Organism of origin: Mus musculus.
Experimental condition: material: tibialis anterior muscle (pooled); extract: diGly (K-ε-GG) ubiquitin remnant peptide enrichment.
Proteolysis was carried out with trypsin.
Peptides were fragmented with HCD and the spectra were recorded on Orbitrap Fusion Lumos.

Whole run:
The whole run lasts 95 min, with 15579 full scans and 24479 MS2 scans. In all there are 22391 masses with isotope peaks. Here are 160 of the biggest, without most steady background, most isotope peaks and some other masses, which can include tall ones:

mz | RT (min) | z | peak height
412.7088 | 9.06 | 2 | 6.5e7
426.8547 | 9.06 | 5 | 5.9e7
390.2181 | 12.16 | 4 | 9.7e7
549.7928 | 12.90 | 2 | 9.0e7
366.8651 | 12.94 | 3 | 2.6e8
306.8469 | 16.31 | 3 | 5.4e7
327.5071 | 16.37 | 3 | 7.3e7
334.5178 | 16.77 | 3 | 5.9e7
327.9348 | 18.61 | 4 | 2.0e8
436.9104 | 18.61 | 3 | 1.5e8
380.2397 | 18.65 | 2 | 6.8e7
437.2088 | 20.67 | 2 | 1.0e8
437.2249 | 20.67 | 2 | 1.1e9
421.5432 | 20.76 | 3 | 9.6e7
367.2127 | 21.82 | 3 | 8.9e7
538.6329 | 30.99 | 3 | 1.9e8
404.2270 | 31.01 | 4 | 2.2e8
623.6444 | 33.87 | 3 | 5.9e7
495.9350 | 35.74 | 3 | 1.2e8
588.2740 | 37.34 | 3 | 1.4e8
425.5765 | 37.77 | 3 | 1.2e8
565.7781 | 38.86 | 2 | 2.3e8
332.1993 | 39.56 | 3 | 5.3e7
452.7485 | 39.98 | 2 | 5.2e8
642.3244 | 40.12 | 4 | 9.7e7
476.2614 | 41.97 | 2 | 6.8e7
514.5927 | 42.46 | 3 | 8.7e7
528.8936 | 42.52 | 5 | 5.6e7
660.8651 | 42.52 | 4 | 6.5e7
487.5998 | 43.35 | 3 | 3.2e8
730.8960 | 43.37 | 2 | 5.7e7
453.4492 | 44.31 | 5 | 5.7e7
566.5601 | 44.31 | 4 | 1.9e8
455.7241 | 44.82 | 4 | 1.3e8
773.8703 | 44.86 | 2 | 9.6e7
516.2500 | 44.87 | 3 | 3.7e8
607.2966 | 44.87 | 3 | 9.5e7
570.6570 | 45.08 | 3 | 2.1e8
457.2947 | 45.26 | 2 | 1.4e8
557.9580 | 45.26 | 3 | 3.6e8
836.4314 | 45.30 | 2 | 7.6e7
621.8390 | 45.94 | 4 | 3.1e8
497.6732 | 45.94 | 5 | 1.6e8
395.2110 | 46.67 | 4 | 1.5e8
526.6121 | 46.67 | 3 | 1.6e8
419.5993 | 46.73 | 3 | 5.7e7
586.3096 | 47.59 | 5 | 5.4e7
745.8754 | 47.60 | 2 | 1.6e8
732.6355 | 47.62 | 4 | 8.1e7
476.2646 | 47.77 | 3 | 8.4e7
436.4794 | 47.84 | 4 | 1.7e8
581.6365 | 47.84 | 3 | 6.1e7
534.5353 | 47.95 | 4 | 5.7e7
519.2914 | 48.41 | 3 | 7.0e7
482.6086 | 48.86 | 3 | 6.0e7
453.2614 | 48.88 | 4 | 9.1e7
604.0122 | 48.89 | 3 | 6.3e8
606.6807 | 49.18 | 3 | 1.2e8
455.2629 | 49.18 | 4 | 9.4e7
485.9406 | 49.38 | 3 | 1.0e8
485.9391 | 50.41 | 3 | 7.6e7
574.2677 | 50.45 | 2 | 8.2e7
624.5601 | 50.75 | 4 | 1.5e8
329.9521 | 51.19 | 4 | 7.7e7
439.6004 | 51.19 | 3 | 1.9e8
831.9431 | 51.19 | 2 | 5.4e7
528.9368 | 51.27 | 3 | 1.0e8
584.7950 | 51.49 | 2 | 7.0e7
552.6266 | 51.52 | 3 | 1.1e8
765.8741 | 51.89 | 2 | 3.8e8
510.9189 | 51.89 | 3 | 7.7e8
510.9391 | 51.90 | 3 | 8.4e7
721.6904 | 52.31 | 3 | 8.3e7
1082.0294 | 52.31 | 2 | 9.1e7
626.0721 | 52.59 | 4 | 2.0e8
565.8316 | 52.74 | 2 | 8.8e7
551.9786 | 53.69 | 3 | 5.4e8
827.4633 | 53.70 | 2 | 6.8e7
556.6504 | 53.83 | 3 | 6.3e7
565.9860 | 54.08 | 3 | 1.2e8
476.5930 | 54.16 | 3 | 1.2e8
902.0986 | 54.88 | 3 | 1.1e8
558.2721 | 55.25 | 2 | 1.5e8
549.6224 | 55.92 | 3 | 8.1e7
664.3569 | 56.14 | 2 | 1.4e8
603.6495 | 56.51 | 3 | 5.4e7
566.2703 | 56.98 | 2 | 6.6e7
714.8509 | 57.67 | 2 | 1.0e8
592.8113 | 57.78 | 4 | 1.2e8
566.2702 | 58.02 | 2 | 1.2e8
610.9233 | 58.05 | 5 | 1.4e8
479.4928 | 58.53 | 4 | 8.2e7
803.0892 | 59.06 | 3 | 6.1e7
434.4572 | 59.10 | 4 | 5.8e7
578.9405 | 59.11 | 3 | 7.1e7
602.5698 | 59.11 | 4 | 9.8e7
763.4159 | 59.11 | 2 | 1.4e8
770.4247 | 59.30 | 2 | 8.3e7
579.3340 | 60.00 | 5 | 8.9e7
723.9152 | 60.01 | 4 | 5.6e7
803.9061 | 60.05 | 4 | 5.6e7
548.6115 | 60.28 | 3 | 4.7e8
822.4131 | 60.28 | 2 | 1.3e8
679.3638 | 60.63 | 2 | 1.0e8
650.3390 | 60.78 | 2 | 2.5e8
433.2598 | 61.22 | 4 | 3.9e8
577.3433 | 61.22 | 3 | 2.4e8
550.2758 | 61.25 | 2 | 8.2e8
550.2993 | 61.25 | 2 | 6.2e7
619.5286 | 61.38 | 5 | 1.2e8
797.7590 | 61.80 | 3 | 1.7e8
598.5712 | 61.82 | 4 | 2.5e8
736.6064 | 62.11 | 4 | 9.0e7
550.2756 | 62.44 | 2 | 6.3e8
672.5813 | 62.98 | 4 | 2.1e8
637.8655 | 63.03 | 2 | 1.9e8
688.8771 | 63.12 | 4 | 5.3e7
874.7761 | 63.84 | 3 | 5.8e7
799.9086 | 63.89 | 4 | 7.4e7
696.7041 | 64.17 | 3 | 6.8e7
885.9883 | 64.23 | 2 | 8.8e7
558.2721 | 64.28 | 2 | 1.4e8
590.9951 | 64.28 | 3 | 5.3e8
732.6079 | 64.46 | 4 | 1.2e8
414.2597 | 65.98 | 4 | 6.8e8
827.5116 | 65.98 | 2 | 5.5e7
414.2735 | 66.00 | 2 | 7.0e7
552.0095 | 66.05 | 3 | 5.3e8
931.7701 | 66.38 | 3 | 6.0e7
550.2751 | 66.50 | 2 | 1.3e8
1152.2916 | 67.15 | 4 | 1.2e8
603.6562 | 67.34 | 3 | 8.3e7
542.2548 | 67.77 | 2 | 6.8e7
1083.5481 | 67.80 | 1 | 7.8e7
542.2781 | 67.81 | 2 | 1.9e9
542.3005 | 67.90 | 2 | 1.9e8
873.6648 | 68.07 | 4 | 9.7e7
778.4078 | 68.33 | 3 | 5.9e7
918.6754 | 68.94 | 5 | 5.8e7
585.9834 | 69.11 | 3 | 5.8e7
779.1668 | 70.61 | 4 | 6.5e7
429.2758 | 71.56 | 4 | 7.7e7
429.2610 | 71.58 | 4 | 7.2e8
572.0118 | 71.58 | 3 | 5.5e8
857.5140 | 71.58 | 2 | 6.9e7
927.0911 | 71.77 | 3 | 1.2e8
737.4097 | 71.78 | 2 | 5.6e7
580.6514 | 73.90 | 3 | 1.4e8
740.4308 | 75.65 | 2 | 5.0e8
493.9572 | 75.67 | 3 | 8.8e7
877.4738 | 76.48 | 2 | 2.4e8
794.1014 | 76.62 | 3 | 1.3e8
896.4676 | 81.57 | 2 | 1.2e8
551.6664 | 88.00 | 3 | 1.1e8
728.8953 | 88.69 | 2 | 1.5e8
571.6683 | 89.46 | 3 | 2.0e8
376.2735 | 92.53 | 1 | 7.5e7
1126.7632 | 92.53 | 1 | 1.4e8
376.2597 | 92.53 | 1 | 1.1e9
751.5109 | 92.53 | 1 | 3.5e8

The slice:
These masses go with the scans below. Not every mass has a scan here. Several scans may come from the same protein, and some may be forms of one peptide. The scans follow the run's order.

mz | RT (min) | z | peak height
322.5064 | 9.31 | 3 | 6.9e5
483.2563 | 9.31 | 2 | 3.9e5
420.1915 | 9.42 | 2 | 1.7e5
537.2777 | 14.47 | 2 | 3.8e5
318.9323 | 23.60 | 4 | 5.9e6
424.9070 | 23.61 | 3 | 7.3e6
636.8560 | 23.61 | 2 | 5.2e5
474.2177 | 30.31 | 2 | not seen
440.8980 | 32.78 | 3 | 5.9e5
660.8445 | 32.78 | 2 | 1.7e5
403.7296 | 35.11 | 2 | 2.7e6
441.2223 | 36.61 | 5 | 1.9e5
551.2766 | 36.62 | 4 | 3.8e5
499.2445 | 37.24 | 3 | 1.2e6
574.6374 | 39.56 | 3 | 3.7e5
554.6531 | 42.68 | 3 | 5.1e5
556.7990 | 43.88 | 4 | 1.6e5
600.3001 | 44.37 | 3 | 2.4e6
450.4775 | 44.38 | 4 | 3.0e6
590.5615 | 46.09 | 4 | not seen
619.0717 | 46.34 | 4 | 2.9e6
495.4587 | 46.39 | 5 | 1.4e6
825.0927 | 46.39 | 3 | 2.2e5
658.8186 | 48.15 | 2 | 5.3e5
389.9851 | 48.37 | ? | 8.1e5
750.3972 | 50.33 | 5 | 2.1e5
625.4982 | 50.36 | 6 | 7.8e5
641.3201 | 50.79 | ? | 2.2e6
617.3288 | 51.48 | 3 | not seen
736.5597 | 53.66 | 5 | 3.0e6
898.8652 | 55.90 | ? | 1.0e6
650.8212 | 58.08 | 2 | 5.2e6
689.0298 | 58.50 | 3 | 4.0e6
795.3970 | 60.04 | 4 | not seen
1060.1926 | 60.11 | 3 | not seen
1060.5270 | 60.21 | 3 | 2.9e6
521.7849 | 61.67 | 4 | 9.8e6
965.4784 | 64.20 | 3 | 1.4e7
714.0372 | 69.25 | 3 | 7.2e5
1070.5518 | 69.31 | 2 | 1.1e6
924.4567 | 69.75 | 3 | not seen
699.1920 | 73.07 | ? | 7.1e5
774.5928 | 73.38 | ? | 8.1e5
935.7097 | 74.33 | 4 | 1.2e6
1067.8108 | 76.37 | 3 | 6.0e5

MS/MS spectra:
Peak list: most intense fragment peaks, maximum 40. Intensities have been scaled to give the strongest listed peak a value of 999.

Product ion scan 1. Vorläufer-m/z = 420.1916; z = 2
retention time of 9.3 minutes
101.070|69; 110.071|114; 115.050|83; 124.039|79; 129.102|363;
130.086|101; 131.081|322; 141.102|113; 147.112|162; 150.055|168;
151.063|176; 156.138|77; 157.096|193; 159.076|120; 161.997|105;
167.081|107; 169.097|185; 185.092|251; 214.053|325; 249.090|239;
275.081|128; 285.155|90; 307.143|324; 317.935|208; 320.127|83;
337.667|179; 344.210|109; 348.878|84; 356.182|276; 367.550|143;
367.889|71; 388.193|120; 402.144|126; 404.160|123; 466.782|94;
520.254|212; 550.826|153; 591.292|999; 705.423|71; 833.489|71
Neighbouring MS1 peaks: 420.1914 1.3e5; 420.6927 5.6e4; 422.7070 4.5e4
Putative peptide: TM(ox)AVNC(cam)K
Confidence: 98%
Alternative assignments: none in contention
Annotated peaks: 147.112 [y1], 307.143 [y2], 520.254 [y4], 591.292 [y5], 249.090 [b2], 320.127 [b3], 129.102 [y1-18], 130.086 [y1-17], 404.160 [y3-17], 185.092 [b2-64], 388.193 [parent-64(2+)], 285.155 [int. AVN]

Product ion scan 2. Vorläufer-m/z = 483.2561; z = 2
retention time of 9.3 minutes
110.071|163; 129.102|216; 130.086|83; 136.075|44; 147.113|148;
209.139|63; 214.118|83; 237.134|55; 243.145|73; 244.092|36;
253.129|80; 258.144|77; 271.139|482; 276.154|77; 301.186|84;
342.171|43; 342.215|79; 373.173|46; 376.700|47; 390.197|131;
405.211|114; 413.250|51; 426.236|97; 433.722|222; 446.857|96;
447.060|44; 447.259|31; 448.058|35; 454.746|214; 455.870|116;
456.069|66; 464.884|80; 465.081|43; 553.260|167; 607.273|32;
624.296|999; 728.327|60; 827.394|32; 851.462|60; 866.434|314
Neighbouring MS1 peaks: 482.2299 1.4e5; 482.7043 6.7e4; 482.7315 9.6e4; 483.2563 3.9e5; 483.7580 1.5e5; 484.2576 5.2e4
Putative peptide: VK(gg)AYNEK
Confidence: 99%
Alternative assignments: none in contention
Annotated peaks: 147.113 [y1], 276.154 [y2], 390.197 [y3], 553.260 [y4], 624.296 [y5], 866.434 [y6], 433.722 [y6(2+)], 342.215 [b2], 413.250 [b3], 129.102 [y1-18], 130.086 [y1-17], 258.144 [y2-18], 373.173 [y3-17], 607.273 [y5-17], 244.092 [int. NE], 136.075 [immonium Y]

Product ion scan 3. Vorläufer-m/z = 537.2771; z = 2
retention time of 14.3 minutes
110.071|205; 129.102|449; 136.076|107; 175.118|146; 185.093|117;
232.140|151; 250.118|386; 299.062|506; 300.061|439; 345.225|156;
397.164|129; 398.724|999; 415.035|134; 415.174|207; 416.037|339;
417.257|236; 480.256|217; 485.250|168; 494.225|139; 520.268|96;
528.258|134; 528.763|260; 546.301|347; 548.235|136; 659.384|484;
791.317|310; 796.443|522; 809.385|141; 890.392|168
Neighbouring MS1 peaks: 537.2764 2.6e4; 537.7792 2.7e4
Putative peptide: NYHIEK(gg)R
Confidence: 99%
Alternative assignments: none in contention
Annotated peaks: 175.118 [y1], 417.257 [y2], 546.301 [y3], 659.384 [y4], 796.443 [y5], 398.724 [y5(2+)], 480.256 [y6(2+)], 415.174 [b3], 528.258 [b4], 397.164 [b3-18], 250.118 [a2], 528.763 [parent-17(2+)], 110.071 [immonium H], 136.076 [immonium Y]

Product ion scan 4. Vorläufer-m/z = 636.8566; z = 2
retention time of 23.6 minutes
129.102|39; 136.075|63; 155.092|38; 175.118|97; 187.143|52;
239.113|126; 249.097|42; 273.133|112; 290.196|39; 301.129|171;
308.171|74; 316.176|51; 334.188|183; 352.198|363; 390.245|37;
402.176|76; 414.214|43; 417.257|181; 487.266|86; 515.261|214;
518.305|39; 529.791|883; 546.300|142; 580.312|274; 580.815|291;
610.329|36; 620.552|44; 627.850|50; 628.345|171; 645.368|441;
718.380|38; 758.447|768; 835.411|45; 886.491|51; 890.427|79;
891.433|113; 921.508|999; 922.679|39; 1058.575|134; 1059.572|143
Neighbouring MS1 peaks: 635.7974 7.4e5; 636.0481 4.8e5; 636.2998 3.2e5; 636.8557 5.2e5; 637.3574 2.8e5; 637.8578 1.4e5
Putative peptide: ITHYIVEK(gg)R
Confidence: 99%
Alternative assignments: none in contention
Annotated peaks: 175.118 [y1], 417.257 [y2], 546.300 [y3], 645.368 [y4], 758.447 [y5], 921.508 [y6], 1058.575 [y7], 529.791 [y7(2+)], 580.312 [y8(2+)], 352.198 [b3], 515.261 [b4], 628.345 [b5], 334.188 [b3-18], 610.329 [b5-18], 187.143 [a2], 487.266 [a4], 627.850 [parent-18(2+)], 239.113 [int. TH], 273.133 [int. HY-28], 301.129 [int. HY], 402.176 [int. THY], 414.214 [int. HYI], 136.075 [immonium Y], 580.815 [y8(2+) M+1], 1059.572 [y7 M+1]
Looks chimeric with: HQGVM(ox)VGM(ox)GQKDSYVGDEAQSKR/4 at m/z 635.55, with 390.245 [y3], 518.305 [y4], 718.380 [y6], 890.427 [y8]

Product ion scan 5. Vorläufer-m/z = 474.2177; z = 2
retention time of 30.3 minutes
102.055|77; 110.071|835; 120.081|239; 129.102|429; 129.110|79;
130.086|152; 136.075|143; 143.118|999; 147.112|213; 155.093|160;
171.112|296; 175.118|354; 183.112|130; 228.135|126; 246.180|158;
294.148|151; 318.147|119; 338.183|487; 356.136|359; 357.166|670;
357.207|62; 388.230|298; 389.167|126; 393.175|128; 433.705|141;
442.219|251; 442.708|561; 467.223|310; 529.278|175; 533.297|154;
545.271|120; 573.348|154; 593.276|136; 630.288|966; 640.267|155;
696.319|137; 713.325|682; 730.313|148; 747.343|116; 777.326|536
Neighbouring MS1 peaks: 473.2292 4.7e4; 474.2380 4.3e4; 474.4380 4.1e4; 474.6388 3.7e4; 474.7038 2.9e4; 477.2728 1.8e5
Putative peptide: GLM(ox)YEYR
Confidence: 99%
Alternative assignments: none in contention
Annotated peaks: 175.118 [y1], 338.183 [y2], 467.223 [y3], 630.288 [y4], 777.326 [y5], 389.167 [y5(2+)], 171.112 [b2], 318.147 [b3], 713.325 [y5-64], 357.166 [y5-64(2+)], 143.118 [a2], 442.219 [parent-64(2+)], 102.055 [immonium E], 136.075 [immonium Y]

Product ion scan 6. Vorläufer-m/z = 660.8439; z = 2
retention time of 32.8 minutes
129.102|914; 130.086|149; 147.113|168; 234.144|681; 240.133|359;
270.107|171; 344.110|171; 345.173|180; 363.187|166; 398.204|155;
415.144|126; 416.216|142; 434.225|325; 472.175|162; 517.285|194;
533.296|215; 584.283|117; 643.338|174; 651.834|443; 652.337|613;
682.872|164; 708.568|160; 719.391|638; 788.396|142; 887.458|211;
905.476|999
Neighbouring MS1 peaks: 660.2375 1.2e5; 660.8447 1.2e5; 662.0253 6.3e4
Putative peptide: GTEKWSVVAESK
Confidence: 99%
Alternative assignments: none in contention
Annotated peaks: 147.113 [y1], 234.144 [y2], 363.187 [y3], 434.225 [y4], 533.296 [y5], 719.391 [y7], 905.476 [y8], 517.285 [y9(2+)], 416.216 [b4], 345.173 [b6(2+)], 788.396 [b7], 887.458 [b8], 129.102 [y1-18], 130.086 [y1-17], 270.107 [b3-18], 398.204 [b4-18], 584.283 [b5-18], 651.834 [parent-18(2+)], 652.337 [parent-17(2+)]

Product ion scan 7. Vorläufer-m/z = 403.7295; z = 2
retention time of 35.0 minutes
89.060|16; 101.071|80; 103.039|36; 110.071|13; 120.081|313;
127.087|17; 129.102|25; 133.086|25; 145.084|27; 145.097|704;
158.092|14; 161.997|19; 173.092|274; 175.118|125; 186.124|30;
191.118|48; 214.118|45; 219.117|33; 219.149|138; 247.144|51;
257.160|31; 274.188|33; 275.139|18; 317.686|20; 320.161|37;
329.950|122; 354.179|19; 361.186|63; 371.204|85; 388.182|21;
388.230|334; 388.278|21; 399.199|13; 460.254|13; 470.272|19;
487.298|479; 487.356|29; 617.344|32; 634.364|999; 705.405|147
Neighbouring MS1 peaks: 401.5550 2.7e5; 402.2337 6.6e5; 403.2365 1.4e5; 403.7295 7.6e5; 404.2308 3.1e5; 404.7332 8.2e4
Putative peptide: TAFVNVR
Confidence: 99%
Alternative assignments: none in contention
Annotated peaks: 175.118 [y1], 274.188 [y2], 388.230 [y3], 487.298 [y4], 634.364 [y5], 317.686 [y5(2+)], 705.405 [y6], 173.092 [b2], 320.161 [b3], 158.092 [y1-17], 257.160 [y2-17], 371.204 [y3-17], 470.272 [y4-17], 617.344 [y5-17], 145.097 [a2], 186.124 [int. VN-28], 214.118 [int. VN], 219.149 [int. FV-28], 247.144 [int. FV], 361.186 [int. FVN], 460.254 [int. FVNV], 120.081 [immonium F]

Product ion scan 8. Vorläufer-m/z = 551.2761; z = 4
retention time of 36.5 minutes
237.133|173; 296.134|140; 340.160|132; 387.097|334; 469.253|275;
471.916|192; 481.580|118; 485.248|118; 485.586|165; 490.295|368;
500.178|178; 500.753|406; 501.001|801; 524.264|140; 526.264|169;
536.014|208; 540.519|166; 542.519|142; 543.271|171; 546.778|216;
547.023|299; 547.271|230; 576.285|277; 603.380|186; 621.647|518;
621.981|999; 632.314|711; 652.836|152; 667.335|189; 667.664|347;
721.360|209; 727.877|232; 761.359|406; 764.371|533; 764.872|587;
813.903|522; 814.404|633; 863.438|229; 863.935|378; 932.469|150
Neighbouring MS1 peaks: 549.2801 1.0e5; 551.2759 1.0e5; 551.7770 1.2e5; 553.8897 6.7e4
Putative peptide: TTHHVVSGLRESHEYFFR
Confidence: 99%
Alternative assignments: none in contention
Annotated peaks: 469.253 [y3], 632.314 [y4], 761.359 [y5], 764.371 [y12(2+)], 813.903 [y13(2+)], 863.438 [y14(2+)], 621.647 [y15(3+)], 667.335 [y16(3+)], 500.753 [y16(4+)], 340.160 [b3], 576.285 [b5], 652.836 [b12(2+)], 721.360 [b13(2+)], 524.264 [b14(3+)], 546.778 [parent-18(4+)], 547.023 [parent-17(4+)], 501.001 [y16(4+) M+1], 547.271 [parent-17(4+) M+1], 621.981 [y15(3+) M+1], 667.664 [y16(3+) M+1], 764.872 [y12(2+) M+1], 814.404 [y13(2+) M+1], 863.935 [y14(2+) M+1]

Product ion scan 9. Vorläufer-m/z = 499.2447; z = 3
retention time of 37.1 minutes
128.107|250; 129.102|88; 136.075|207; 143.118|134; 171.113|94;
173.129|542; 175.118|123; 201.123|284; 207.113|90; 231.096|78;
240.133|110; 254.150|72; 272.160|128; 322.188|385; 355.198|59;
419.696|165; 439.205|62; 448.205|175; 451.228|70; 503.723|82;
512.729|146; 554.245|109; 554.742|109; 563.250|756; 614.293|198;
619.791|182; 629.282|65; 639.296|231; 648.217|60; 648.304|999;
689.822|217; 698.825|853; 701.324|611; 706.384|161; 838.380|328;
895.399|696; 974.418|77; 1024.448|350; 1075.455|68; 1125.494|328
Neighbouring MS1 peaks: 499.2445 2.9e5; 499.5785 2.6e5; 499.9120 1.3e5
Putative peptide: VTGLTEGHSYEFR
Confidence: 99%
Alternative assignments: none in contention
Annotated peaks: 175.118 [y1], 322.188 [y2], 451.228 [y3], 614.293 [y4], 701.324 [y5], 838.380 [y6], 419.696 [y6(2+)], 895.399 [y7], 448.205 [y7(2+)], 1024.448 [y8], 512.729 [y8(2+)], 1125.494 [y9], 563.250 [y9(2+)], 619.791 [y10(2+)], 648.304 [y11(2+)], 698.825 [y12(2+)], 201.123 [b2], 439.205 [y7-18(2+)], 503.723 [y8-18(2+)], 554.245 [y9-18(2+)], 554.742 [y9-17(2+)], 639.296 [y11-18(2+)], 689.822 [y12-18(2+)], 240.133 [b3-18], 173.129 [a2], 143.118 [int. GL-28], 171.113 [int. GL], 231.096 [int. TE], 254.150 [int. TGL-18], 272.160 [int. TGL], 136.075 [immonium Y]

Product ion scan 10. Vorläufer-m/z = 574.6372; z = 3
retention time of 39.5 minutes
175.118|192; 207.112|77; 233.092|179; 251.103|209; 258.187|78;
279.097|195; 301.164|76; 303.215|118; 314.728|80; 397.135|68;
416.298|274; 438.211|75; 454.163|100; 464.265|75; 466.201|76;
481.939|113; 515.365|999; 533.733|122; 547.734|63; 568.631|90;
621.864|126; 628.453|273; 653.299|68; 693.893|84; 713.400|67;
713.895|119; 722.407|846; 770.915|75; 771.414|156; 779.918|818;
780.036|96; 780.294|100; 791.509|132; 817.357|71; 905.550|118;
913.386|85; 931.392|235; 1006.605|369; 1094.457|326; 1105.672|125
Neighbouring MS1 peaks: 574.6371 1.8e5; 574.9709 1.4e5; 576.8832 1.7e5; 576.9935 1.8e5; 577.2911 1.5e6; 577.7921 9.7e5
Putative peptide: YDGGSHVTNYIVLKR
Confidence: 99%
Alternative assignments: none in contention
Annotated peaks: 175.118 [y1], 303.215 [y2], 416.298 [y3], 515.365 [y4], 258.187 [y4(2+)], 628.453 [y5], 314.728 [y5(2+)], 791.509 [y6], 905.550 [y7], 1006.605 [y8], 1105.672 [y9], 621.864 [y10(2+)], 693.893 [y12(2+)], 722.407 [y13(2+)], 481.939 [y13(3+)], 779.918 [y14(2+)], 279.097 [b2], 817.357 [b8], 931.392 [b9], 466.201 [b9(2+)], 1094.457 [b10], 547.734 [b10(2+)], 713.400 [y13-18(2+)], 713.895 [y13-17(2+)], 770.915 [y14-18(2+)], 771.414 [y14-17(2+)], 913.386 [b9-18], 251.103 [a2], 568.631 [parent-18(3+)]

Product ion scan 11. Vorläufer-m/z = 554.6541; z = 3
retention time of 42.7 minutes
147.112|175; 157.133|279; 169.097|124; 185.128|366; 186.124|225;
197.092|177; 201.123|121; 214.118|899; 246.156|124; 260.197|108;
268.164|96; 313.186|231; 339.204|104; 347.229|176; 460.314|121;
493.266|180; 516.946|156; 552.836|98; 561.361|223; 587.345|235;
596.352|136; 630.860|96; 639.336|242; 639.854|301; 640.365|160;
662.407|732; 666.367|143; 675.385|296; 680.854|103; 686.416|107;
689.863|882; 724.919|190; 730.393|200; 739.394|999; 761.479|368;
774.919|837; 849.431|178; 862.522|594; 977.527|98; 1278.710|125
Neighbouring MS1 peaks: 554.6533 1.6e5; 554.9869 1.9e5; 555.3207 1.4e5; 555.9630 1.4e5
Putative peptide: VNVASSK(gg)TVTTLSIK
Confidence: 99%
Alternative assignments: none in contention
Annotated peaks: 147.112 [y1], 260.197 [y2], 347.229 [y3], 460.314 [y4], 561.361 [y5], 662.407 [y6], 761.479 [y7], 862.522 [y8], 552.836 [y9(2+)], 596.352 [y10(2+)], 1278.710 [y11], 675.385 [y12(2+)], 724.919 [y13(2+)], 214.118 [b2], 313.186 [b3], 587.345 [y10-18(2+)], 630.860 [y11-18(2+)], 197.092 [b2-17], 186.124 [a2], 201.123 [int. TV]

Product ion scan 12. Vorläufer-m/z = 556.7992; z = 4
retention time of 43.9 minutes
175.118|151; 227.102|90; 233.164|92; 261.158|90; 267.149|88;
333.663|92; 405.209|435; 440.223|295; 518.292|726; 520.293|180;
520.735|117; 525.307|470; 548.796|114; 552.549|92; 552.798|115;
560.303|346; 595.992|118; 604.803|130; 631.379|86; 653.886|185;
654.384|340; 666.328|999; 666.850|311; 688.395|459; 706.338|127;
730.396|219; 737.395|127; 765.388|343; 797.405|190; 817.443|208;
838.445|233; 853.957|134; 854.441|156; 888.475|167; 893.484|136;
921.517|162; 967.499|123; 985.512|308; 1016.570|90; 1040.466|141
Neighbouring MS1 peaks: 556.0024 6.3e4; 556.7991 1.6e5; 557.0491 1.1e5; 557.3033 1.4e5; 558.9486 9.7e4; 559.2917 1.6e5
Putative peptide: GRPEPEVKWEKAEGILTER
Confidence: 99%
Alternative assignments: none in contention
Annotated peaks: 175.118 [y1], 405.209 [y3], 518.292 [y4], 631.379 [y5], 688.395 [y6], 817.443 [y7], 888.475 [y8], 1016.570 [y9], 730.396 [y12(2+)], 520.293 [y13(3+)], 440.223 [b4], 666.328 [b6], 333.663 [b6(2+)], 765.388 [b7], 893.484 [b8], 604.803 [b10(2+)], 797.405 [b14(2+)], 853.957 [b15(2+)], 737.395 [a7], 552.549 [parent-17(4+)], 227.102 [int. PE], 552.798 [parent-17(4+) M+1]

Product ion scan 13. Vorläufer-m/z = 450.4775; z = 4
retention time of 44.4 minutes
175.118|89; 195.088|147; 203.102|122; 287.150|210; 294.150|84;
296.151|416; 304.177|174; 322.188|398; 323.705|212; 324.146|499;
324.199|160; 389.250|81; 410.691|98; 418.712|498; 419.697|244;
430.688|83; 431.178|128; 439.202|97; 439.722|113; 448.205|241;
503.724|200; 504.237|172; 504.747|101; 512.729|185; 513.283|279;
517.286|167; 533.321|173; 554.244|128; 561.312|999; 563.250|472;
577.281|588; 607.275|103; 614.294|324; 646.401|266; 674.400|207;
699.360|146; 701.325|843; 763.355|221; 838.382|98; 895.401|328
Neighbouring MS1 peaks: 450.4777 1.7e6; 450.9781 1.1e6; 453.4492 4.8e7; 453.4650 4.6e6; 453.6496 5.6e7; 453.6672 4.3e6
Relative to scan 9, the neutral mass is about 303.17 Da heavier. Recurring here: that scan's y4, y5, y6, y6(2+), y7, y7(2+), y8(2+) and y9(2+).
Putative peptide: FRVTGLTEGHSYEFR
Confidence: 99%
Alternative assignments: none in contention
Annotated peaks: 175.118 [y1], 322.188 [y2], 614.294 [y4], 701.325 [y5], 838.382 [y6], 419.697 [y6(2+)], 895.401 [y7], 448.205 [y7(2+)], 512.729 [y8(2+)], 563.250 [y9(2+)], 304.177 [b2], 561.312 [b5], 674.400 [b6], 410.691 [y6-18(2+)], 439.202 [y7-18(2+)], 503.724 [y8-18(2+)], 554.244 [y9-18(2+)], 287.150 [b2-17], 533.321 [a5], 646.401 [a6], 195.088 [int. GH]

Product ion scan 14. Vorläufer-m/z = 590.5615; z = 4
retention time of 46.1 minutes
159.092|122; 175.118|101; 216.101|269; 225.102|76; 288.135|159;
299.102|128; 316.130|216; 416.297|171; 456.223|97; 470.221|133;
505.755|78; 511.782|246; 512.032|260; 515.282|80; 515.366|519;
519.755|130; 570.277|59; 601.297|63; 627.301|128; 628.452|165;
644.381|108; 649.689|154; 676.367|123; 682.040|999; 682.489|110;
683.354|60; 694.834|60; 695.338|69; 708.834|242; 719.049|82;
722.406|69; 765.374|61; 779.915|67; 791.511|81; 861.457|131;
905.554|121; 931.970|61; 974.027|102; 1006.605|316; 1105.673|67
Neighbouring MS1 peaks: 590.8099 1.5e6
Compared with scan 10, this peptide measures about 637.33 Da heavier. Shared peaks include that scan's y4, y5, y6, y7, y8, y9, y13(2+) and y14(2+).
Putative peptide: WEPPKYDGGSHVTNYIVLKR
Confidence: 99%
Alternative assignments: none in contention
Annotated peaks: 175.118 [y1], 416.297 [y3], 515.366 [y4], 628.452 [y5], 791.511 [y6], 905.554 [y7], 1006.605 [y8], 1105.673 [y9], 722.406 [y13(2+)], 779.915 [y14(2+)], 861.457 [y15(2+)], 974.027 [y17(2+)], 649.689 [y17(3+)], 682.040 [y18(3+)], 511.782 [y18(4+)], 316.130 [b2], 288.135 [a2], 601.297 [int. PPKYD], 159.092 [immonium W], 512.032 [y18(4+) M+1]

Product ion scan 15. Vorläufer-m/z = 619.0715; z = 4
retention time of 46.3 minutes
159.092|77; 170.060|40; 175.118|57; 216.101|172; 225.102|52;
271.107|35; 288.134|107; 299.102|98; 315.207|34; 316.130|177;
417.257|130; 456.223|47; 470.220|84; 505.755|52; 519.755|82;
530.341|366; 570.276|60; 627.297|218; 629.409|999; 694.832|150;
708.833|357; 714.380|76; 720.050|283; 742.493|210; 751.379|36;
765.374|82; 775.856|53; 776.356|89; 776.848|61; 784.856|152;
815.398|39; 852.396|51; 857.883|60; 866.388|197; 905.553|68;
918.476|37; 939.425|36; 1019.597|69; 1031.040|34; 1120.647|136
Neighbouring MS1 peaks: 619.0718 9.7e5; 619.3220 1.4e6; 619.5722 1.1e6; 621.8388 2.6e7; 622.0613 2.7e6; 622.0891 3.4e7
Compared with scan 14, the neutral mass is about 114.04 Da heavier. The peaks in common include that scan's b2 and y1. Shifted by that mass: scan 14's y3 to 530.341, y4 to 629.409, y5 to 742.493, y6 to 905.553, y7 to 1019.597.
Putative peptide: WEPPKYDGGSHVTNYIVLK(gg)R
Confidence: 99%
Alternative assignments: none in contention
Annotated peaks: 175.118 [y1], 417.257 [y2], 530.341 [y3], 629.409 [y4], 315.207 [y4(2+)], 742.493 [y5], 905.553 [y6], 1019.597 [y7], 1120.647 [y8], 918.476 [y15(2+)], 1031.040 [y17(2+)], 720.050 [y18(3+)], 316.130 [b2], 784.856 [b14(2+)], 866.388 [b15(2+)], 775.856 [b14-18(2+)], 776.356 [b14-17(2+)], 857.883 [b15-17(2+)], 288.134 [a2], 159.092 [immonium W]

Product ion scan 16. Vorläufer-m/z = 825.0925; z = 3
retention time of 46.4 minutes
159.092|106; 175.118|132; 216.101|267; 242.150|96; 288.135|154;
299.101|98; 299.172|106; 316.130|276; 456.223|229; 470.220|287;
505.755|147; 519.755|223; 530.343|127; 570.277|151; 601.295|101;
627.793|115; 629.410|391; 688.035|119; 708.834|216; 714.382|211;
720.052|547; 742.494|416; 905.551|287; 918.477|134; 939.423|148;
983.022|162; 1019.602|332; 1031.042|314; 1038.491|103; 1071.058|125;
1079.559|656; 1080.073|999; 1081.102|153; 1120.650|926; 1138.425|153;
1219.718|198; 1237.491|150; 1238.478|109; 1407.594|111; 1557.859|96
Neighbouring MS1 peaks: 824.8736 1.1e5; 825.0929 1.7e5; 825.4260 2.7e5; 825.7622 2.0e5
Same neutral mass as scan 15, at another charge and at about the same time. Recurring here: scan 15's y4, y5, y6, y7, y8, y15(2+), y17(2+) and y18(3+).
Putative peptide: WEPPKYDGGSHVTNYIVLK(gg)R
Confidence: 99%
Alternative assignments: none in contention
Annotated peaks: 175.118 [y1], 530.343 [y3], 629.410 [y4], 742.494 [y5], 905.551 [y6], 1019.602 [y7], 1120.650 [y8], 1219.718 [y9], 1557.859 [y13], 918.477 [y15(2+)], 1031.042 [y17(2+)], 1079.559 [y18(2+)], 720.052 [y18(3+)], 316.130 [b2], 627.793 [b11(2+)], 1071.058 [y18-17(2+)], 288.135 [a2], 601.295 [int. PPKYD], 159.092 [immonium W]

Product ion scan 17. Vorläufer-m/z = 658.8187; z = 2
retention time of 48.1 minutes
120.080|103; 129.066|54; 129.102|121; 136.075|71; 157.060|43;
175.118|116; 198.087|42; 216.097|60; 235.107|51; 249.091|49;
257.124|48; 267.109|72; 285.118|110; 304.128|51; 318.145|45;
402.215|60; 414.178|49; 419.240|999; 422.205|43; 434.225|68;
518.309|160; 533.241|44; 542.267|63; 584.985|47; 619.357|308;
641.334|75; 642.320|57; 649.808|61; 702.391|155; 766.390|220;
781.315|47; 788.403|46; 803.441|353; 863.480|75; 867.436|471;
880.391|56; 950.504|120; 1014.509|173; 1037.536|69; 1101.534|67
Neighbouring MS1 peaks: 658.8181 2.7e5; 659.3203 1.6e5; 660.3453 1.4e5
Putative peptide: AGSSFTM(ox)TVPFR
Confidence: 99%
Alternative assignments: none in contention
Annotated peaks: 175.118 [y1], 419.240 [y3], 518.309 [y4], 619.357 [y5], 766.390 [y6], 867.436 [y7], 434.225 [y7(2+)], 1014.509 [y8], 1101.534 [y9], 129.066 [b2], 216.097 [b3], 402.215 [y3-17], 702.391 [y6-64], 803.441 [y7-64], 950.504 [y8-64], 1037.536 [y9-64], 542.267 [y9-18(2+)], 198.087 [b3-18], 285.118 [b4-18], 533.241 [b6-18], 781.315 [b8-18], 880.391 [b9-18], 649.808 [parent-18(2+)], 235.107 [int. SF], 249.091 [int. TM(ox)], 120.080 [immonium F]

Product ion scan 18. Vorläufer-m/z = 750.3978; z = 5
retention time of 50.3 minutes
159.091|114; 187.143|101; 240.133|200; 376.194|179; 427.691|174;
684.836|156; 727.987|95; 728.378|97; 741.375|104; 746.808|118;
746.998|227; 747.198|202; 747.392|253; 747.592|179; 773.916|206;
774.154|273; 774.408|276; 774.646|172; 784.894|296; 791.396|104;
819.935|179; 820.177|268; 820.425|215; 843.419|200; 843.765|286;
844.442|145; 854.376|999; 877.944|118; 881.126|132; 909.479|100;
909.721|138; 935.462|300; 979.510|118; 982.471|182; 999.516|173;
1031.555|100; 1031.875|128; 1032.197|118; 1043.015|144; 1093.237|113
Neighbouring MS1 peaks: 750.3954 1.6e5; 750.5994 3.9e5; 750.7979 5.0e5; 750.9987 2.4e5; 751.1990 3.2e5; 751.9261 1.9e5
Putative peptide: ITEKPSPPEKLGVTSVSKDSVSLSWLKPEHDGGSR
Confidence: 90%
Alternative assignments: none in contention
Annotated peaks: 376.194 [y4], 854.376 [y8], 427.691 [y8(2+)], 982.471 [y9], 684.836 [y12(2+)], 741.375 [y13(2+)], 784.894 [y14(2+)], 877.944 [y16(2+)], 935.462 [y17(2+)], 999.516 [y18(2+)], 1043.015 [y19(2+)], 791.396 [y22(3+)], 881.126 [y25(3+)], 979.510 [b9], 187.143 [a2], 746.998 [parent-17(5+)], 159.091 [immonium W], 747.198 [parent-17(5+) M+1], 747.392 [parent-17(5+) M+2], 747.592 [parent-17(5+) M+3]

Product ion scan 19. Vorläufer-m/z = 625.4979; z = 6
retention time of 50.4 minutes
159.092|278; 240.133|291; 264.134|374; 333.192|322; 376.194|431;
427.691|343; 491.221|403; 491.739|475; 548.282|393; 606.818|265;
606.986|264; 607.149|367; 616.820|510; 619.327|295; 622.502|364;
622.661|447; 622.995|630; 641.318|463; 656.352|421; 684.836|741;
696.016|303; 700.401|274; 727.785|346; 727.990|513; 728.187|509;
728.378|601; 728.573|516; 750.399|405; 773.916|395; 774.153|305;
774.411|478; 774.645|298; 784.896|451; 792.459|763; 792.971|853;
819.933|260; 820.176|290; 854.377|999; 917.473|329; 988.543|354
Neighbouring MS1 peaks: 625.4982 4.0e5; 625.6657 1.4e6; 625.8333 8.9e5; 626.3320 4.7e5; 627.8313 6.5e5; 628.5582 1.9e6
Same neutral mass as scan 18, in a different charge state and at about the same time. Recurring here: that scan's y4, y8, y8(2+), y12(2+) and y14(2+).
Putative peptide: ITEKPSPPEKLGVTSVSKDSVSLSWLKPEHDGGSR
Confidence: 90%
Alternative assignments: none in contention
Annotated peaks: 376.194 [y4], 491.221 [y5], 854.377 [y8], 427.691 [y8(2+)], 491.739 [y9(2+)], 548.282 [y10(2+)], 641.318 [y11(2+)], 684.836 [y12(2+)], 784.896 [y14(2+)], 988.543 [b19-18(2+)], 622.502 [parent-18(6+)], 622.661 [parent-17(6+)], 750.399 [parent(5+)], 159.092 [immonium W]

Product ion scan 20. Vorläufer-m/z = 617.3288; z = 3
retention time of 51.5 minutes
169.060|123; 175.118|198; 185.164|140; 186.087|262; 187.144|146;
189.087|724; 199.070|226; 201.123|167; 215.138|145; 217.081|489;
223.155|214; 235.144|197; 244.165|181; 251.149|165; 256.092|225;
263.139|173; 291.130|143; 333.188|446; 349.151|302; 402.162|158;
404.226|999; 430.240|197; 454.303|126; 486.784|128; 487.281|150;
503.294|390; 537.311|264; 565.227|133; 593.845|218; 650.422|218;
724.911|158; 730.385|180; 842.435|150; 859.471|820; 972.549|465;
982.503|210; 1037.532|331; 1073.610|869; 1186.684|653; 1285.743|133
Putative peptide: DTGQYVLTLK(gg)NVAGTR
Confidence: 99%
Alternative assignments: none in contention
Annotated peaks: 175.118 [y1], 333.188 [y3], 404.226 [y4], 503.294 [y5], 859.471 [y7], 430.240 [y7(2+)], 972.549 [y8], 486.784 [y8(2+)], 1073.610 [y9], 537.311 [y9(2+)], 1186.684 [y10], 593.845 [y10(2+)], 1285.743 [y11], 724.911 [y12(2+)], 217.081 [b2], 402.162 [b4], 565.227 [b5], 842.435 [y7-17], 199.070 [b2-18], 256.092 [b3-18], 189.087 [a2], 186.087 [int. GQ], 187.144 [int. LT-28], 215.138 [int. LT], 235.144 [int. YV-28], 263.139 [int. YV], 349.151 [int. GQY], 487.281 [y8(2+) M+1]

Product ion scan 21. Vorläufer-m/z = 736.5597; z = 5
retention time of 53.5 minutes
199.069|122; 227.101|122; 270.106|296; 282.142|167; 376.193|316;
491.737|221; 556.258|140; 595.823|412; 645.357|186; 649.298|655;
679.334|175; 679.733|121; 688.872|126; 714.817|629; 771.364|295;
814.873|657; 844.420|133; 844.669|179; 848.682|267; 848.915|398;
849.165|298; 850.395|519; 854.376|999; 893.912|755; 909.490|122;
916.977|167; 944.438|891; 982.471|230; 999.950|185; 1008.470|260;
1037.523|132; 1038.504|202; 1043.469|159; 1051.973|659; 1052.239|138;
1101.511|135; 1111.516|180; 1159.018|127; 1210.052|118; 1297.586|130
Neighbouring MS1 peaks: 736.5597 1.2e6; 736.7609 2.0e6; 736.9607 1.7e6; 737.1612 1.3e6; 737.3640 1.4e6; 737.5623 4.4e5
Putative peptide: ASEPPSPPGKVTLTDVSQTSASLMWEKPEHDGGSR
Confidence: 90%
Alternative assignments: none in contention
Annotated peaks: 376.193 [y4], 854.376 [y8], 982.471 [y9], 491.737 [y9(2+)], 1111.516 [y10], 556.258 [y10(2+)], 1297.586 [y11], 649.298 [y11(2+)], 714.817 [y12(2+)], 771.364 [y13(2+)], 814.873 [y14(2+)], 850.395 [y15(2+)], 893.912 [y16(2+)], 944.438 [y17(2+)], 1008.470 [y18(2+)], 1051.973 [y19(2+)], 1101.511 [y20(2+)], 1159.018 [y21(2+)], 1037.523 [y29(3+)], 999.950 [y18-17(2+)], 1043.469 [y19-17(2+)], 270.106 [b3-18], 227.101 [int. EP], 282.142 [int. PPS]

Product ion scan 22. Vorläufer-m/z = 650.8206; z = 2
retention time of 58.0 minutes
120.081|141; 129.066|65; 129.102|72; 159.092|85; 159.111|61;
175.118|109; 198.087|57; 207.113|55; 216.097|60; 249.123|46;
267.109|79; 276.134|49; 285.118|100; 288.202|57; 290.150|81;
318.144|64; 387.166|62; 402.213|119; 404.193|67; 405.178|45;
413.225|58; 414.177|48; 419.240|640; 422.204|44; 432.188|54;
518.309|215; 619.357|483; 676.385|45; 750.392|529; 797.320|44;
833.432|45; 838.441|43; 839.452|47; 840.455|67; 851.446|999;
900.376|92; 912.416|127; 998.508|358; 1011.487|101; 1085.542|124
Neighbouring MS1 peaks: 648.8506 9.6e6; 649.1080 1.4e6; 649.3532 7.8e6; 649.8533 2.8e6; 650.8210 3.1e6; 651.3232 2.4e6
Relative to scan 17, this peptide measures about 16.00 Da lighter. Recurring here: that scan's b2, b3, y1, y3, y4 and y5. Moved by the same mass: that scan's y6 to 750.392, y7 to 851.446, y8 to 998.508, y9 to 1085.542.
Putative peptide: AGSSFTMTVPFR
Confidence: 99%
Alternative assignments: none in contention
Annotated peaks: 175.118 [y1], 419.240 [y3], 518.309 [y4], 619.357 [y5], 750.392 [y6], 851.446 [y7], 998.508 [y8], 1085.542 [y9], 129.066 [b2], 216.097 [b3], 402.213 [y3-17], 833.432 [y7-18], 198.087 [b3-18], 285.118 [b4-18], 432.188 [b5-18], 249.123 [int. FT], 120.081 [immonium F]

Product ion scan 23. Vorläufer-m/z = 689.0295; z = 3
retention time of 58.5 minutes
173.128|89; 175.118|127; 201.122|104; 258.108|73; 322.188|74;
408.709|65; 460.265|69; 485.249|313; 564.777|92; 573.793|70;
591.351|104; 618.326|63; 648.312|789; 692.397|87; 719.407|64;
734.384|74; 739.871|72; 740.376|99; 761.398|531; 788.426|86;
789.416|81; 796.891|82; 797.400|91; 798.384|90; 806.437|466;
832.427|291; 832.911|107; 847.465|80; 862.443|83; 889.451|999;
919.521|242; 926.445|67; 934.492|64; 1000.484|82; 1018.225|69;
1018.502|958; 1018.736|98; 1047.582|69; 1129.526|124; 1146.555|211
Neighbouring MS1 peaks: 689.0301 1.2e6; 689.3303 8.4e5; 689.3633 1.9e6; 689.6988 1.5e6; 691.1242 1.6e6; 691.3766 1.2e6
Putative peptide: LSYKVTNLQEGAIYYFR
Confidence: 99%
Alternative assignments: none in contention
Annotated peaks: 175.118 [y1], 322.188 [y2], 485.249 [y3], 648.312 [y4], 761.398 [y5], 832.427 [y6], 889.451 [y7], 1018.502 [y8], 1146.555 [y9], 201.122 [b2], 591.351 [b5], 692.397 [b6], 806.437 [b7], 919.521 [b8], 460.265 [b8(2+)], 1047.582 [b9], 1000.484 [y8-18], 1129.526 [y9-17], 564.777 [y9-18(2+)], 788.426 [b7-18], 789.416 [b7-17], 173.128 [a2], 258.108 [int. QE]

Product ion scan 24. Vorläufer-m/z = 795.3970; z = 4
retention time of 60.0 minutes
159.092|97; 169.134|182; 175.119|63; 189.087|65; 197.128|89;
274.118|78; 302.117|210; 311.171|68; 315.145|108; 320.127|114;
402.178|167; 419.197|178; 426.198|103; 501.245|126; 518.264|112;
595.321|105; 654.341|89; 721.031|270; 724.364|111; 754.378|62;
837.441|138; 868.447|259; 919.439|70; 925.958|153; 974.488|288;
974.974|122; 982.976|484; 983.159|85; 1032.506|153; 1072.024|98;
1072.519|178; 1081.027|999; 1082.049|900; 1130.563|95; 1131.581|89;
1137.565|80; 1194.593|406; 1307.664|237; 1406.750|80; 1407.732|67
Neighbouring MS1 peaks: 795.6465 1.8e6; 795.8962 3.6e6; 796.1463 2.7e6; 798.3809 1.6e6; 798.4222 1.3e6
Putative peptide: STMVVSWQVPVNDGGSQVIGYHLEYKER
Confidence: 99%
Alternative assignments: none in contention
Annotated peaks: 175.119 [y1], 595.321 [y4], 724.364 [y5], 837.441 [y6], 974.488 [y7], 1137.565 [y8], 1194.593 [y9], 1307.664 [y10], 654.341 [y10(2+)], 1406.750 [y11], 868.447 [y15(2+)], 925.958 [y16(2+)], 982.976 [y17(2+)], 1032.506 [y18(2+)], 1081.027 [y19(2+)], 721.031 [y19(3+)], 1130.563 [y20(2+)], 189.087 [b2], 320.127 [b3], 419.197 [b4], 518.264 [b5], 919.439 [b8], 1072.024 [y19-18(2+)], 1072.519 [y19-17(2+)], 302.117 [b3-18], 169.134 [int. VP-28], 197.128 [int. VP], 274.118 [int. SW], 311.171 [int. PVN], 315.145 [int. WQ], 402.178 [int. SWQ], 426.198 [int. PVND], 501.245 [int. VSWQ], 159.092 [immonium W]

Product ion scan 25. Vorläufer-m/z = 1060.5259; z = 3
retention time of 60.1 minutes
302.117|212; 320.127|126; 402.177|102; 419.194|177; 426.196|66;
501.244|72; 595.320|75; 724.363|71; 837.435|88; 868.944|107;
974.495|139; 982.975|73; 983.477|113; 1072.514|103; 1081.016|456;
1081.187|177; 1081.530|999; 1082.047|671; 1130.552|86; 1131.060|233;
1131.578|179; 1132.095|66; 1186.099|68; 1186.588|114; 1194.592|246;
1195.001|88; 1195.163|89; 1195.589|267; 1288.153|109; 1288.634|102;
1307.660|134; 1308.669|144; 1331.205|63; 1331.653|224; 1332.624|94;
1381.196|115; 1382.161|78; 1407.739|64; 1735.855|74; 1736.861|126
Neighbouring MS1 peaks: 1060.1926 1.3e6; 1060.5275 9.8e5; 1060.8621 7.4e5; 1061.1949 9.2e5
Against scan 24, the neutral mass is about 1.00 Da heavier. Recurring here: that scan's b3, b4, y4, y5, y6, y7, y9 and y10. Shifted by that mass, divided by the ion's charge: scan 24's y15(2+) to 868.944, y17(2+) to 983.477, y19(2+) to 1081.530, y20(2+) to 1131.060.
Putative peptide: STMVVSWQVPVNDGGSQ(deam)VIGYHLEYKER
Confidence: 65%
Alternative assignments: none in contention
Annotated peaks: 595.320 [y4], 724.363 [y5], 837.435 [y6], 974.495 [y7], 1194.592 [y9], 1307.660 [y10], 1736.861 [y15], 868.944 [y15(2+)], 983.477 [y17(2+)], 1081.530 [y19(2+)], 1131.060 [y20(2+)], 1288.153 [y22(2+)], 1331.653 [y23(2+)], 1381.196 [y24(2+)], 320.127 [b3], 419.194 [b4], 1072.514 [y19-18(2+)], 1186.099 [y21-18(2+)], 1186.588 [y21-17(2+)], 302.117 [b3-18], 402.177 [int. SWQ], 426.196 [int. PVND], 501.244 [int. VSWQ], 1195.589 [y9 M+1], 1308.669 [y10 M+1]

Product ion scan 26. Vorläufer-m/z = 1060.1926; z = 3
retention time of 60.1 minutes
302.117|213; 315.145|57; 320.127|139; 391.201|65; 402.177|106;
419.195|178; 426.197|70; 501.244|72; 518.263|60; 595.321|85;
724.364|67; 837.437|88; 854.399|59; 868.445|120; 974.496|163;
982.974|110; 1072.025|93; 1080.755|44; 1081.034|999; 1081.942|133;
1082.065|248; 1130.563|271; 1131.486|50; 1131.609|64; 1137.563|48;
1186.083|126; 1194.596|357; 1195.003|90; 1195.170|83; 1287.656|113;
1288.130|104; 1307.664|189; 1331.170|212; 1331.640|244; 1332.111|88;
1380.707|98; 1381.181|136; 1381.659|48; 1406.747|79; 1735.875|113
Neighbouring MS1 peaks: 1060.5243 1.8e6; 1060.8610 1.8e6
The same neutral mass as scan 24, at another charge and at about the same time. The peaks in common include scan 24's y8, y9, y10, y11, y15(2+), y17(2+), y19(2+) and y20(2+).
Putative peptide: STMVVSWQVPVNDGGSQVIGYHLEYKER
Confidence: 99%
Alternative assignments: none in contention
Annotated peaks: 595.321 [y4], 724.364 [y5], 837.437 [y6], 974.496 [y7], 1137.563 [y8], 1194.596 [y9], 1307.664 [y10], 1406.747 [y11], 1735.875 [y15], 868.445 [y15(2+)], 982.974 [y17(2+)], 1081.034 [y19(2+)], 1130.563 [y20(2+)], 1287.656 [y22(2+)], 1331.170 [y23(2+)], 1380.707 [y24(2+)], 320.127 [b3], 419.195 [b4], 518.263 [b5], 1072.025 [y19-18(2+)], 1186.083 [y21-17(2+)], 302.117 [b3-18], 391.201 [a4], 315.145 [int. WQ], 402.177 [int. SWQ], 426.197 [int. PVND], 501.244 [int. VSWQ]

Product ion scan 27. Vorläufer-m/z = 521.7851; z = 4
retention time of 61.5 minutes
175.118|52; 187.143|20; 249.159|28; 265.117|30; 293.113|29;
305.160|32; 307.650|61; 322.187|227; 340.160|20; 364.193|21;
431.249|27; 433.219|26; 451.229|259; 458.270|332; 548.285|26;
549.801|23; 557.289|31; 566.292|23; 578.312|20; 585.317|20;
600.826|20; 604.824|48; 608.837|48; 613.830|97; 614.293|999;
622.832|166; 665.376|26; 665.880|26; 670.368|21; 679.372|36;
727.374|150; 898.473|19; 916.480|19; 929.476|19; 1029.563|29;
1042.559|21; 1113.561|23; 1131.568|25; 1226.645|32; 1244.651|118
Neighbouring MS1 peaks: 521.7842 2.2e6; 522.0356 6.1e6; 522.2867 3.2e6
Putative peptide: TTHFKVTTISAGLIYEFR
Confidence: 99%
Alternative assignments: none in contention
Annotated peaks: 175.118 [y1], 322.187 [y2], 451.229 [y3], 614.293 [y4], 307.650 [y4(2+)], 727.374 [y5], 364.193 [y5(2+)], 340.160 [b3], 916.480 [b8], 1029.563 [b9], 1244.651 [b12], 622.832 [b12(2+)], 679.372 [b13(2+)], 305.160 [y2-17], 433.219 [y3-18], 898.473 [b8-18], 549.801 [b10-18(2+)], 585.317 [b11-18(2+)], 1226.645 [b12-18], 613.830 [b12-18(2+)], 670.368 [b13-18(2+)], 1042.559 [parent(2+)], 265.117 [int. YE-28], 293.113 [int. YE]

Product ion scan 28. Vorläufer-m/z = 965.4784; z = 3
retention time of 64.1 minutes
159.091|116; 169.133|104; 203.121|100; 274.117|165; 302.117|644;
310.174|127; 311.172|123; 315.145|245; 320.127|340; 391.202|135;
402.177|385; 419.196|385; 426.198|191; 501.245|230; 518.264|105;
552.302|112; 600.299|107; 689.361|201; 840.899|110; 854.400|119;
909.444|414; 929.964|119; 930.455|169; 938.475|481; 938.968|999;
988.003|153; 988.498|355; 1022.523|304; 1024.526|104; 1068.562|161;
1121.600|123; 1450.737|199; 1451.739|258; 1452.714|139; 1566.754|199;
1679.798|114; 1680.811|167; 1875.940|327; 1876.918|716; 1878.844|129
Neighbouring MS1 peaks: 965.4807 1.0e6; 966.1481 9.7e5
Putative peptide: STMVVSWQVPVNDGGSQVIGYHLEYK via the M+1 peak
Confidence: 85%
Alternative assignments: none in contention
Annotated peaks: 310.174 [y2], 552.302 [y4], 689.361 [y5], 909.444 [y7], 1022.523 [y8], 1121.600 [y9], 1450.737 [y13], 1679.798 [y15], 1875.940 [y17], 938.475 [y17(2+)], 988.003 [y18(2+)], 320.127 [b3], 419.196 [b4], 518.264 [b5], 929.964 [y17-17(2+)], 302.117 [b3-18], 391.202 [a4], 274.117 [int. SW], 311.172 [int. PVN], 315.145 [int. WQ], 402.177 [int. SWQ], 426.198 [int. PVND], 501.245 [int. VSWQ], 159.091 [immonium W], 938.968 [y17(2+) M+1], 988.498 [y18(2+) M+1], 1451.739 [y13 M+1], 1680.811 [y15 M+1]

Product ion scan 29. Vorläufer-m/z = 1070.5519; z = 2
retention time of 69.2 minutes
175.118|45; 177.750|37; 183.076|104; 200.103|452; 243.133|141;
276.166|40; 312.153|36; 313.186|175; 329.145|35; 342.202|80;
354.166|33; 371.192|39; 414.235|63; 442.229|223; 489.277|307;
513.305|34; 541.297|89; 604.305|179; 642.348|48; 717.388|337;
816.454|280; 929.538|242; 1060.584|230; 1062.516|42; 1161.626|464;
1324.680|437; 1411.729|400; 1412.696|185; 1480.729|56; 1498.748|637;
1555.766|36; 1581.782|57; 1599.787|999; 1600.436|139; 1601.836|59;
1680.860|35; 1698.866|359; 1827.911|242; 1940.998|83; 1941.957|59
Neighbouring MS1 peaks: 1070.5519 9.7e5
Putative peptide: AQIEVTSSYTMLVIDNVTR
Confidence: 99%
Alternative assignments: none in contention
Annotated peaks: 175.118 [y1], 276.166 [y2], 489.277 [y4], 604.305 [y5], 717.388 [y6], 816.454 [y7], 929.538 [y8], 1060.584 [y9], 1161.626 [y10], 1324.680 [y11], 1411.729 [y12], 1498.748 [y13], 1599.787 [y14], 1698.866 [y15], 1827.911 [y16], 1940.998 [y17], 200.103 [b2], 313.186 [b3], 442.229 [b4], 541.297 [b5], 642.348 [b6], 1480.729 [y13-18], 1581.782 [y14-18], 1680.860 [y15-18], 183.076 [b2-17], 1062.516 [b10-18], 414.235 [a4], 513.305 [a5], 243.133 [int. IE], 329.145 [int. DNV], 342.202 [int. IEV], 371.192 [int. QIE]

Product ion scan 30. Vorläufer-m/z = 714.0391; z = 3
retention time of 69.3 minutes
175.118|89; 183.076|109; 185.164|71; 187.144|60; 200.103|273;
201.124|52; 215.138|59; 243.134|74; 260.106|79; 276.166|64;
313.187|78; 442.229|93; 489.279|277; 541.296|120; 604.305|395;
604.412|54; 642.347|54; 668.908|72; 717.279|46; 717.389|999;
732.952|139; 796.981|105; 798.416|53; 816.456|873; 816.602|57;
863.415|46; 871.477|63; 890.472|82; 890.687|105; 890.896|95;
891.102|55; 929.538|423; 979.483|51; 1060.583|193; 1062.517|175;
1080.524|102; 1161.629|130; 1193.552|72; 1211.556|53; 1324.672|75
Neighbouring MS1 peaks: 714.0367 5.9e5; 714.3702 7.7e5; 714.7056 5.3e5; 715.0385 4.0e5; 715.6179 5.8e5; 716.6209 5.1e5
The same neutral mass as scan 29, at another charge and at about the same time. Recurring here: that scan's y4, y5, y6, y7, y8, y9, y10 and y11.
Putative peptide: AQIEVTSSYTMLVIDNVTR
Confidence: 99%
Alternative assignments: none in contention
Annotated peaks: 175.118 [y1], 276.166 [y2], 489.279 [y4], 604.305 [y5], 717.389 [y6], 816.456 [y7], 929.538 [y8], 1060.583 [y9], 1161.629 [y10], 1324.672 [y11], 200.103 [b2], 313.187 [b3], 442.229 [b4], 541.296 [b5], 642.347 [b6], 979.483 [b9], 1080.524 [b10], 1211.556 [b11], 183.076 [b2-17], 1062.517 [b10-18], 1193.552 [b11-18], 201.124 [int. VT], 215.138 [int. IE-28], 243.134 [int. IE]

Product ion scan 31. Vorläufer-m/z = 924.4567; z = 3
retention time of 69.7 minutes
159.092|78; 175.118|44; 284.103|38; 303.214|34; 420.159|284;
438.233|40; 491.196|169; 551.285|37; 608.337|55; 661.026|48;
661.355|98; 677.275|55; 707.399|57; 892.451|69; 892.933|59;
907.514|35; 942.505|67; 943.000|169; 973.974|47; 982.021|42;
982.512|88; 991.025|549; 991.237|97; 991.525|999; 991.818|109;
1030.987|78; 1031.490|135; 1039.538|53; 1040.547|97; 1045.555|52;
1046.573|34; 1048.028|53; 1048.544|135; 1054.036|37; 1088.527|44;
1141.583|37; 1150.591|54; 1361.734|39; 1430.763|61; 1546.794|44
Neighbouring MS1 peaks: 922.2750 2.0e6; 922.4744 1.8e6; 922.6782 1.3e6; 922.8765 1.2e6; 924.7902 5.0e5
Putative peptide: C(pyrocam)YLAWNPPLQDGGASISHYIIEKR
Confidence: 40%
Alternative assignments: none in contention
Annotated peaks: 175.118 [y1], 303.214 [y2], 1430.763 [y13], 942.505 [y17(2+)], 991.025 [y18(2+)], 420.159 [b3], 491.196 [b4], 677.275 [b5], 982.021 [y18-18(2+)], 982.512 [y18-17(2+)], 1039.538 [y19-17(2+)], 551.285 [int. PPLQD], 159.092 [immonium W], 991.525 [y18(2+) M+1]

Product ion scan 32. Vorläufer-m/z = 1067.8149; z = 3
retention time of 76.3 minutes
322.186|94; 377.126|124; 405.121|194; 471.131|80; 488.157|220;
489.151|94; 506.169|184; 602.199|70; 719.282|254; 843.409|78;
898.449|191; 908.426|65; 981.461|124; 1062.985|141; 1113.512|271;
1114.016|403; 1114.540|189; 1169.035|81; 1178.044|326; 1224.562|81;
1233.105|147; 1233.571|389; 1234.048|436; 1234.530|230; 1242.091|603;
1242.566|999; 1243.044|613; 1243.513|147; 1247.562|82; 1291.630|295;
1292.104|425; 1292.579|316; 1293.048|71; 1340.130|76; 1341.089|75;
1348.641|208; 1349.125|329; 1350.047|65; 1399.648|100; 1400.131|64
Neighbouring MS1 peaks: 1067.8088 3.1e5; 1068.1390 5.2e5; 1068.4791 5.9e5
Putative peptide: C(cam)N(-nh3)FTNVQETYFEVTELTEDQRYEFR
Confidence: 40%
Alternative assignments: none in contention
Annotated peaks: 322.186 [y2], 898.449 [y6], 843.409 [y13(2+)], 981.461 [y15(2+)], 1062.985 [y16(2+)], 1113.512 [y17(2+)], 1178.044 [y18(2+)], 1242.091 [y19(2+)], 1291.630 [y20(2+)], 1348.641 [y21(2+)], 405.121 [b3], 506.169 [b4], 719.282 [b6], 1169.035 [y18-18(2+)], 1233.571 [y19-17(2+)], 1340.130 [y21-17(2+)], 488.157 [b4-18], 489.151 [b4-17], 602.199 [b5-18], 377.126 [a3], 1114.016 [y17(2+) M+1]

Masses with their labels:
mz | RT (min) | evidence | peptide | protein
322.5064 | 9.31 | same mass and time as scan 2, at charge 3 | VK(gg)AYNEK | Ttn
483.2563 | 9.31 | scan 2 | VK(gg)AYNEK | Ttn
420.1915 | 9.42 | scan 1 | TM(ox)AVNC(cam)K | Ttn
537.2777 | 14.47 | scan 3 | NYHIEK(gg)R | Ttn
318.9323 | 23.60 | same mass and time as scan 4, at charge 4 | ITHYIVEK(gg)R | Ttn
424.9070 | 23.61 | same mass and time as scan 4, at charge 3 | ITHYIVEK(gg)R | Ttn
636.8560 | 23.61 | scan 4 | ITHYIVEK(gg)R | Ttn
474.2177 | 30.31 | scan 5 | GLM(ox)YEYR | Ttn
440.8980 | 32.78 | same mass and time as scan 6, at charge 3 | GTEKWSVVAESK | Ttn
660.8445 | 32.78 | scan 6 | GTEKWSVVAESK | Ttn
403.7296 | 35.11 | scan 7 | TAFVNVR | Ttn
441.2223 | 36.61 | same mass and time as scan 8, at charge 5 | TTHHVVSGLRESHEYFFR | Ttn
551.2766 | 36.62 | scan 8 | TTHHVVSGLRESHEYFFR | Ttn
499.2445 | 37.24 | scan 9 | VTGLTEGHSYEFR | Ttn
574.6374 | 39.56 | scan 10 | YDGGSHVTNYIVLKR | Ttn
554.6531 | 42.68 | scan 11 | VNVASSK(gg)TVTTLSIK | Ttn
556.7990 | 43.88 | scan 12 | GRPEPEVKWEKAEGILTER | Ttn
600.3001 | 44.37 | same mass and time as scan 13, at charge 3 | FRVTGLTEGHSYEFR | Ttn
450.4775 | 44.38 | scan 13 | FRVTGLTEGHSYEFR | Ttn
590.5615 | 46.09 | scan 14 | WEPPKYDGGSHVTNYIVLKR | Ttn
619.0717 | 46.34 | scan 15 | WEPPKYDGGSHVTNYIVLK(gg)R | Ttn
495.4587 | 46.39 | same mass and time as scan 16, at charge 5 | WEPPKYDGGSHVTNYIVLK(gg)R | Ttn
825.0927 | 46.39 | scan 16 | WEPPKYDGGSHVTNYIVLK(gg)R | Ttn
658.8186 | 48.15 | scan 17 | AGSSFTM(ox)TVPFR | Ttn
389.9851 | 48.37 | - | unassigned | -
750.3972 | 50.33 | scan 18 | ITEKPSPPEKLGVTSVSKDSVSLSWLKPEHDGGSR | Ttn
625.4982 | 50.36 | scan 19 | ITEKPSPPEKLGVTSVSKDSVSLSWLKPEHDGGSR | Ttn
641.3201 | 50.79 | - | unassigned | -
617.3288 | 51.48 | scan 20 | DTGQYVLTLK(gg)NVAGTR | Ttn
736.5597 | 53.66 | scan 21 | ASEPPSPPGKVTLTDVSQTSASLMWEKPEHDGGSR | Ttn
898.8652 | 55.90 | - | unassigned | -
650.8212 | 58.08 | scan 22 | AGSSFTMTVPFR | Ttn
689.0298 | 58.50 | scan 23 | LSYKVTNLQEGAIYYFR | Ttn
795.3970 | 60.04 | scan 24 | STMVVSWQVPVNDGGSQVIGYHLEYKER | Ttn
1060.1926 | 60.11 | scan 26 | STMVVSWQVPVNDGGSQVIGYHLEYKER | Ttn
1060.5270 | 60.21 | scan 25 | STMVVSWQVPVNDGGSQ(deam)VIGYHLEYKER (uncertain) | Ttn, if the peptide is right
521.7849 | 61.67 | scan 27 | TTHFKVTTISAGLIYEFR | Ttn
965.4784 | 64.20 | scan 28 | STMVVSWQVPVNDGGSQVIGYHLEYK via the M+1 peak | Ttn
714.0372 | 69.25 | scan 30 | AQIEVTSSYTMLVIDNVTR | Ttn
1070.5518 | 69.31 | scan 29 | AQIEVTSSYTMLVIDNVTR | Ttn
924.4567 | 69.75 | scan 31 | C(pyrocam)YLAWNPPLQDGGASISHYIIEKR (only a guess) | Ttn, if the peptide is right
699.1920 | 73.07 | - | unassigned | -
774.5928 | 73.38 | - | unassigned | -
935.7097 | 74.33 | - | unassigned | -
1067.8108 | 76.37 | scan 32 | C(cam)N(-nh3)FTNVQETYFEVTELTEDQRYEFR (only a guess) | Ttn, if the peptide is right

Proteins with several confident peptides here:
- Scans 1, 2, 3, 4, 5, 6, 7, 8, 9, 10, 11, 12, 13, 14, 15, 16, 17, 18, 19, 20, 21, 22, 23, 24, 26, 27, 28, 29 and 30: 23 peptides of Titin (Ttn, A2ASS6). These scans cover residues 25998-26032, 26044-26055, 26074-26080, 26750-26764, 26922-26959, 26977-26983, 27230-27244, 27390-27417, 27443-27449, 27645-27667, 27989-28000, 28100-28106, 28123-28139, 28160-28194, 28218-28235, 28380-28399, 28515-28532 and 28787-28795 of its 35213 residues. Scans 25, 31 and 32 may belong here too.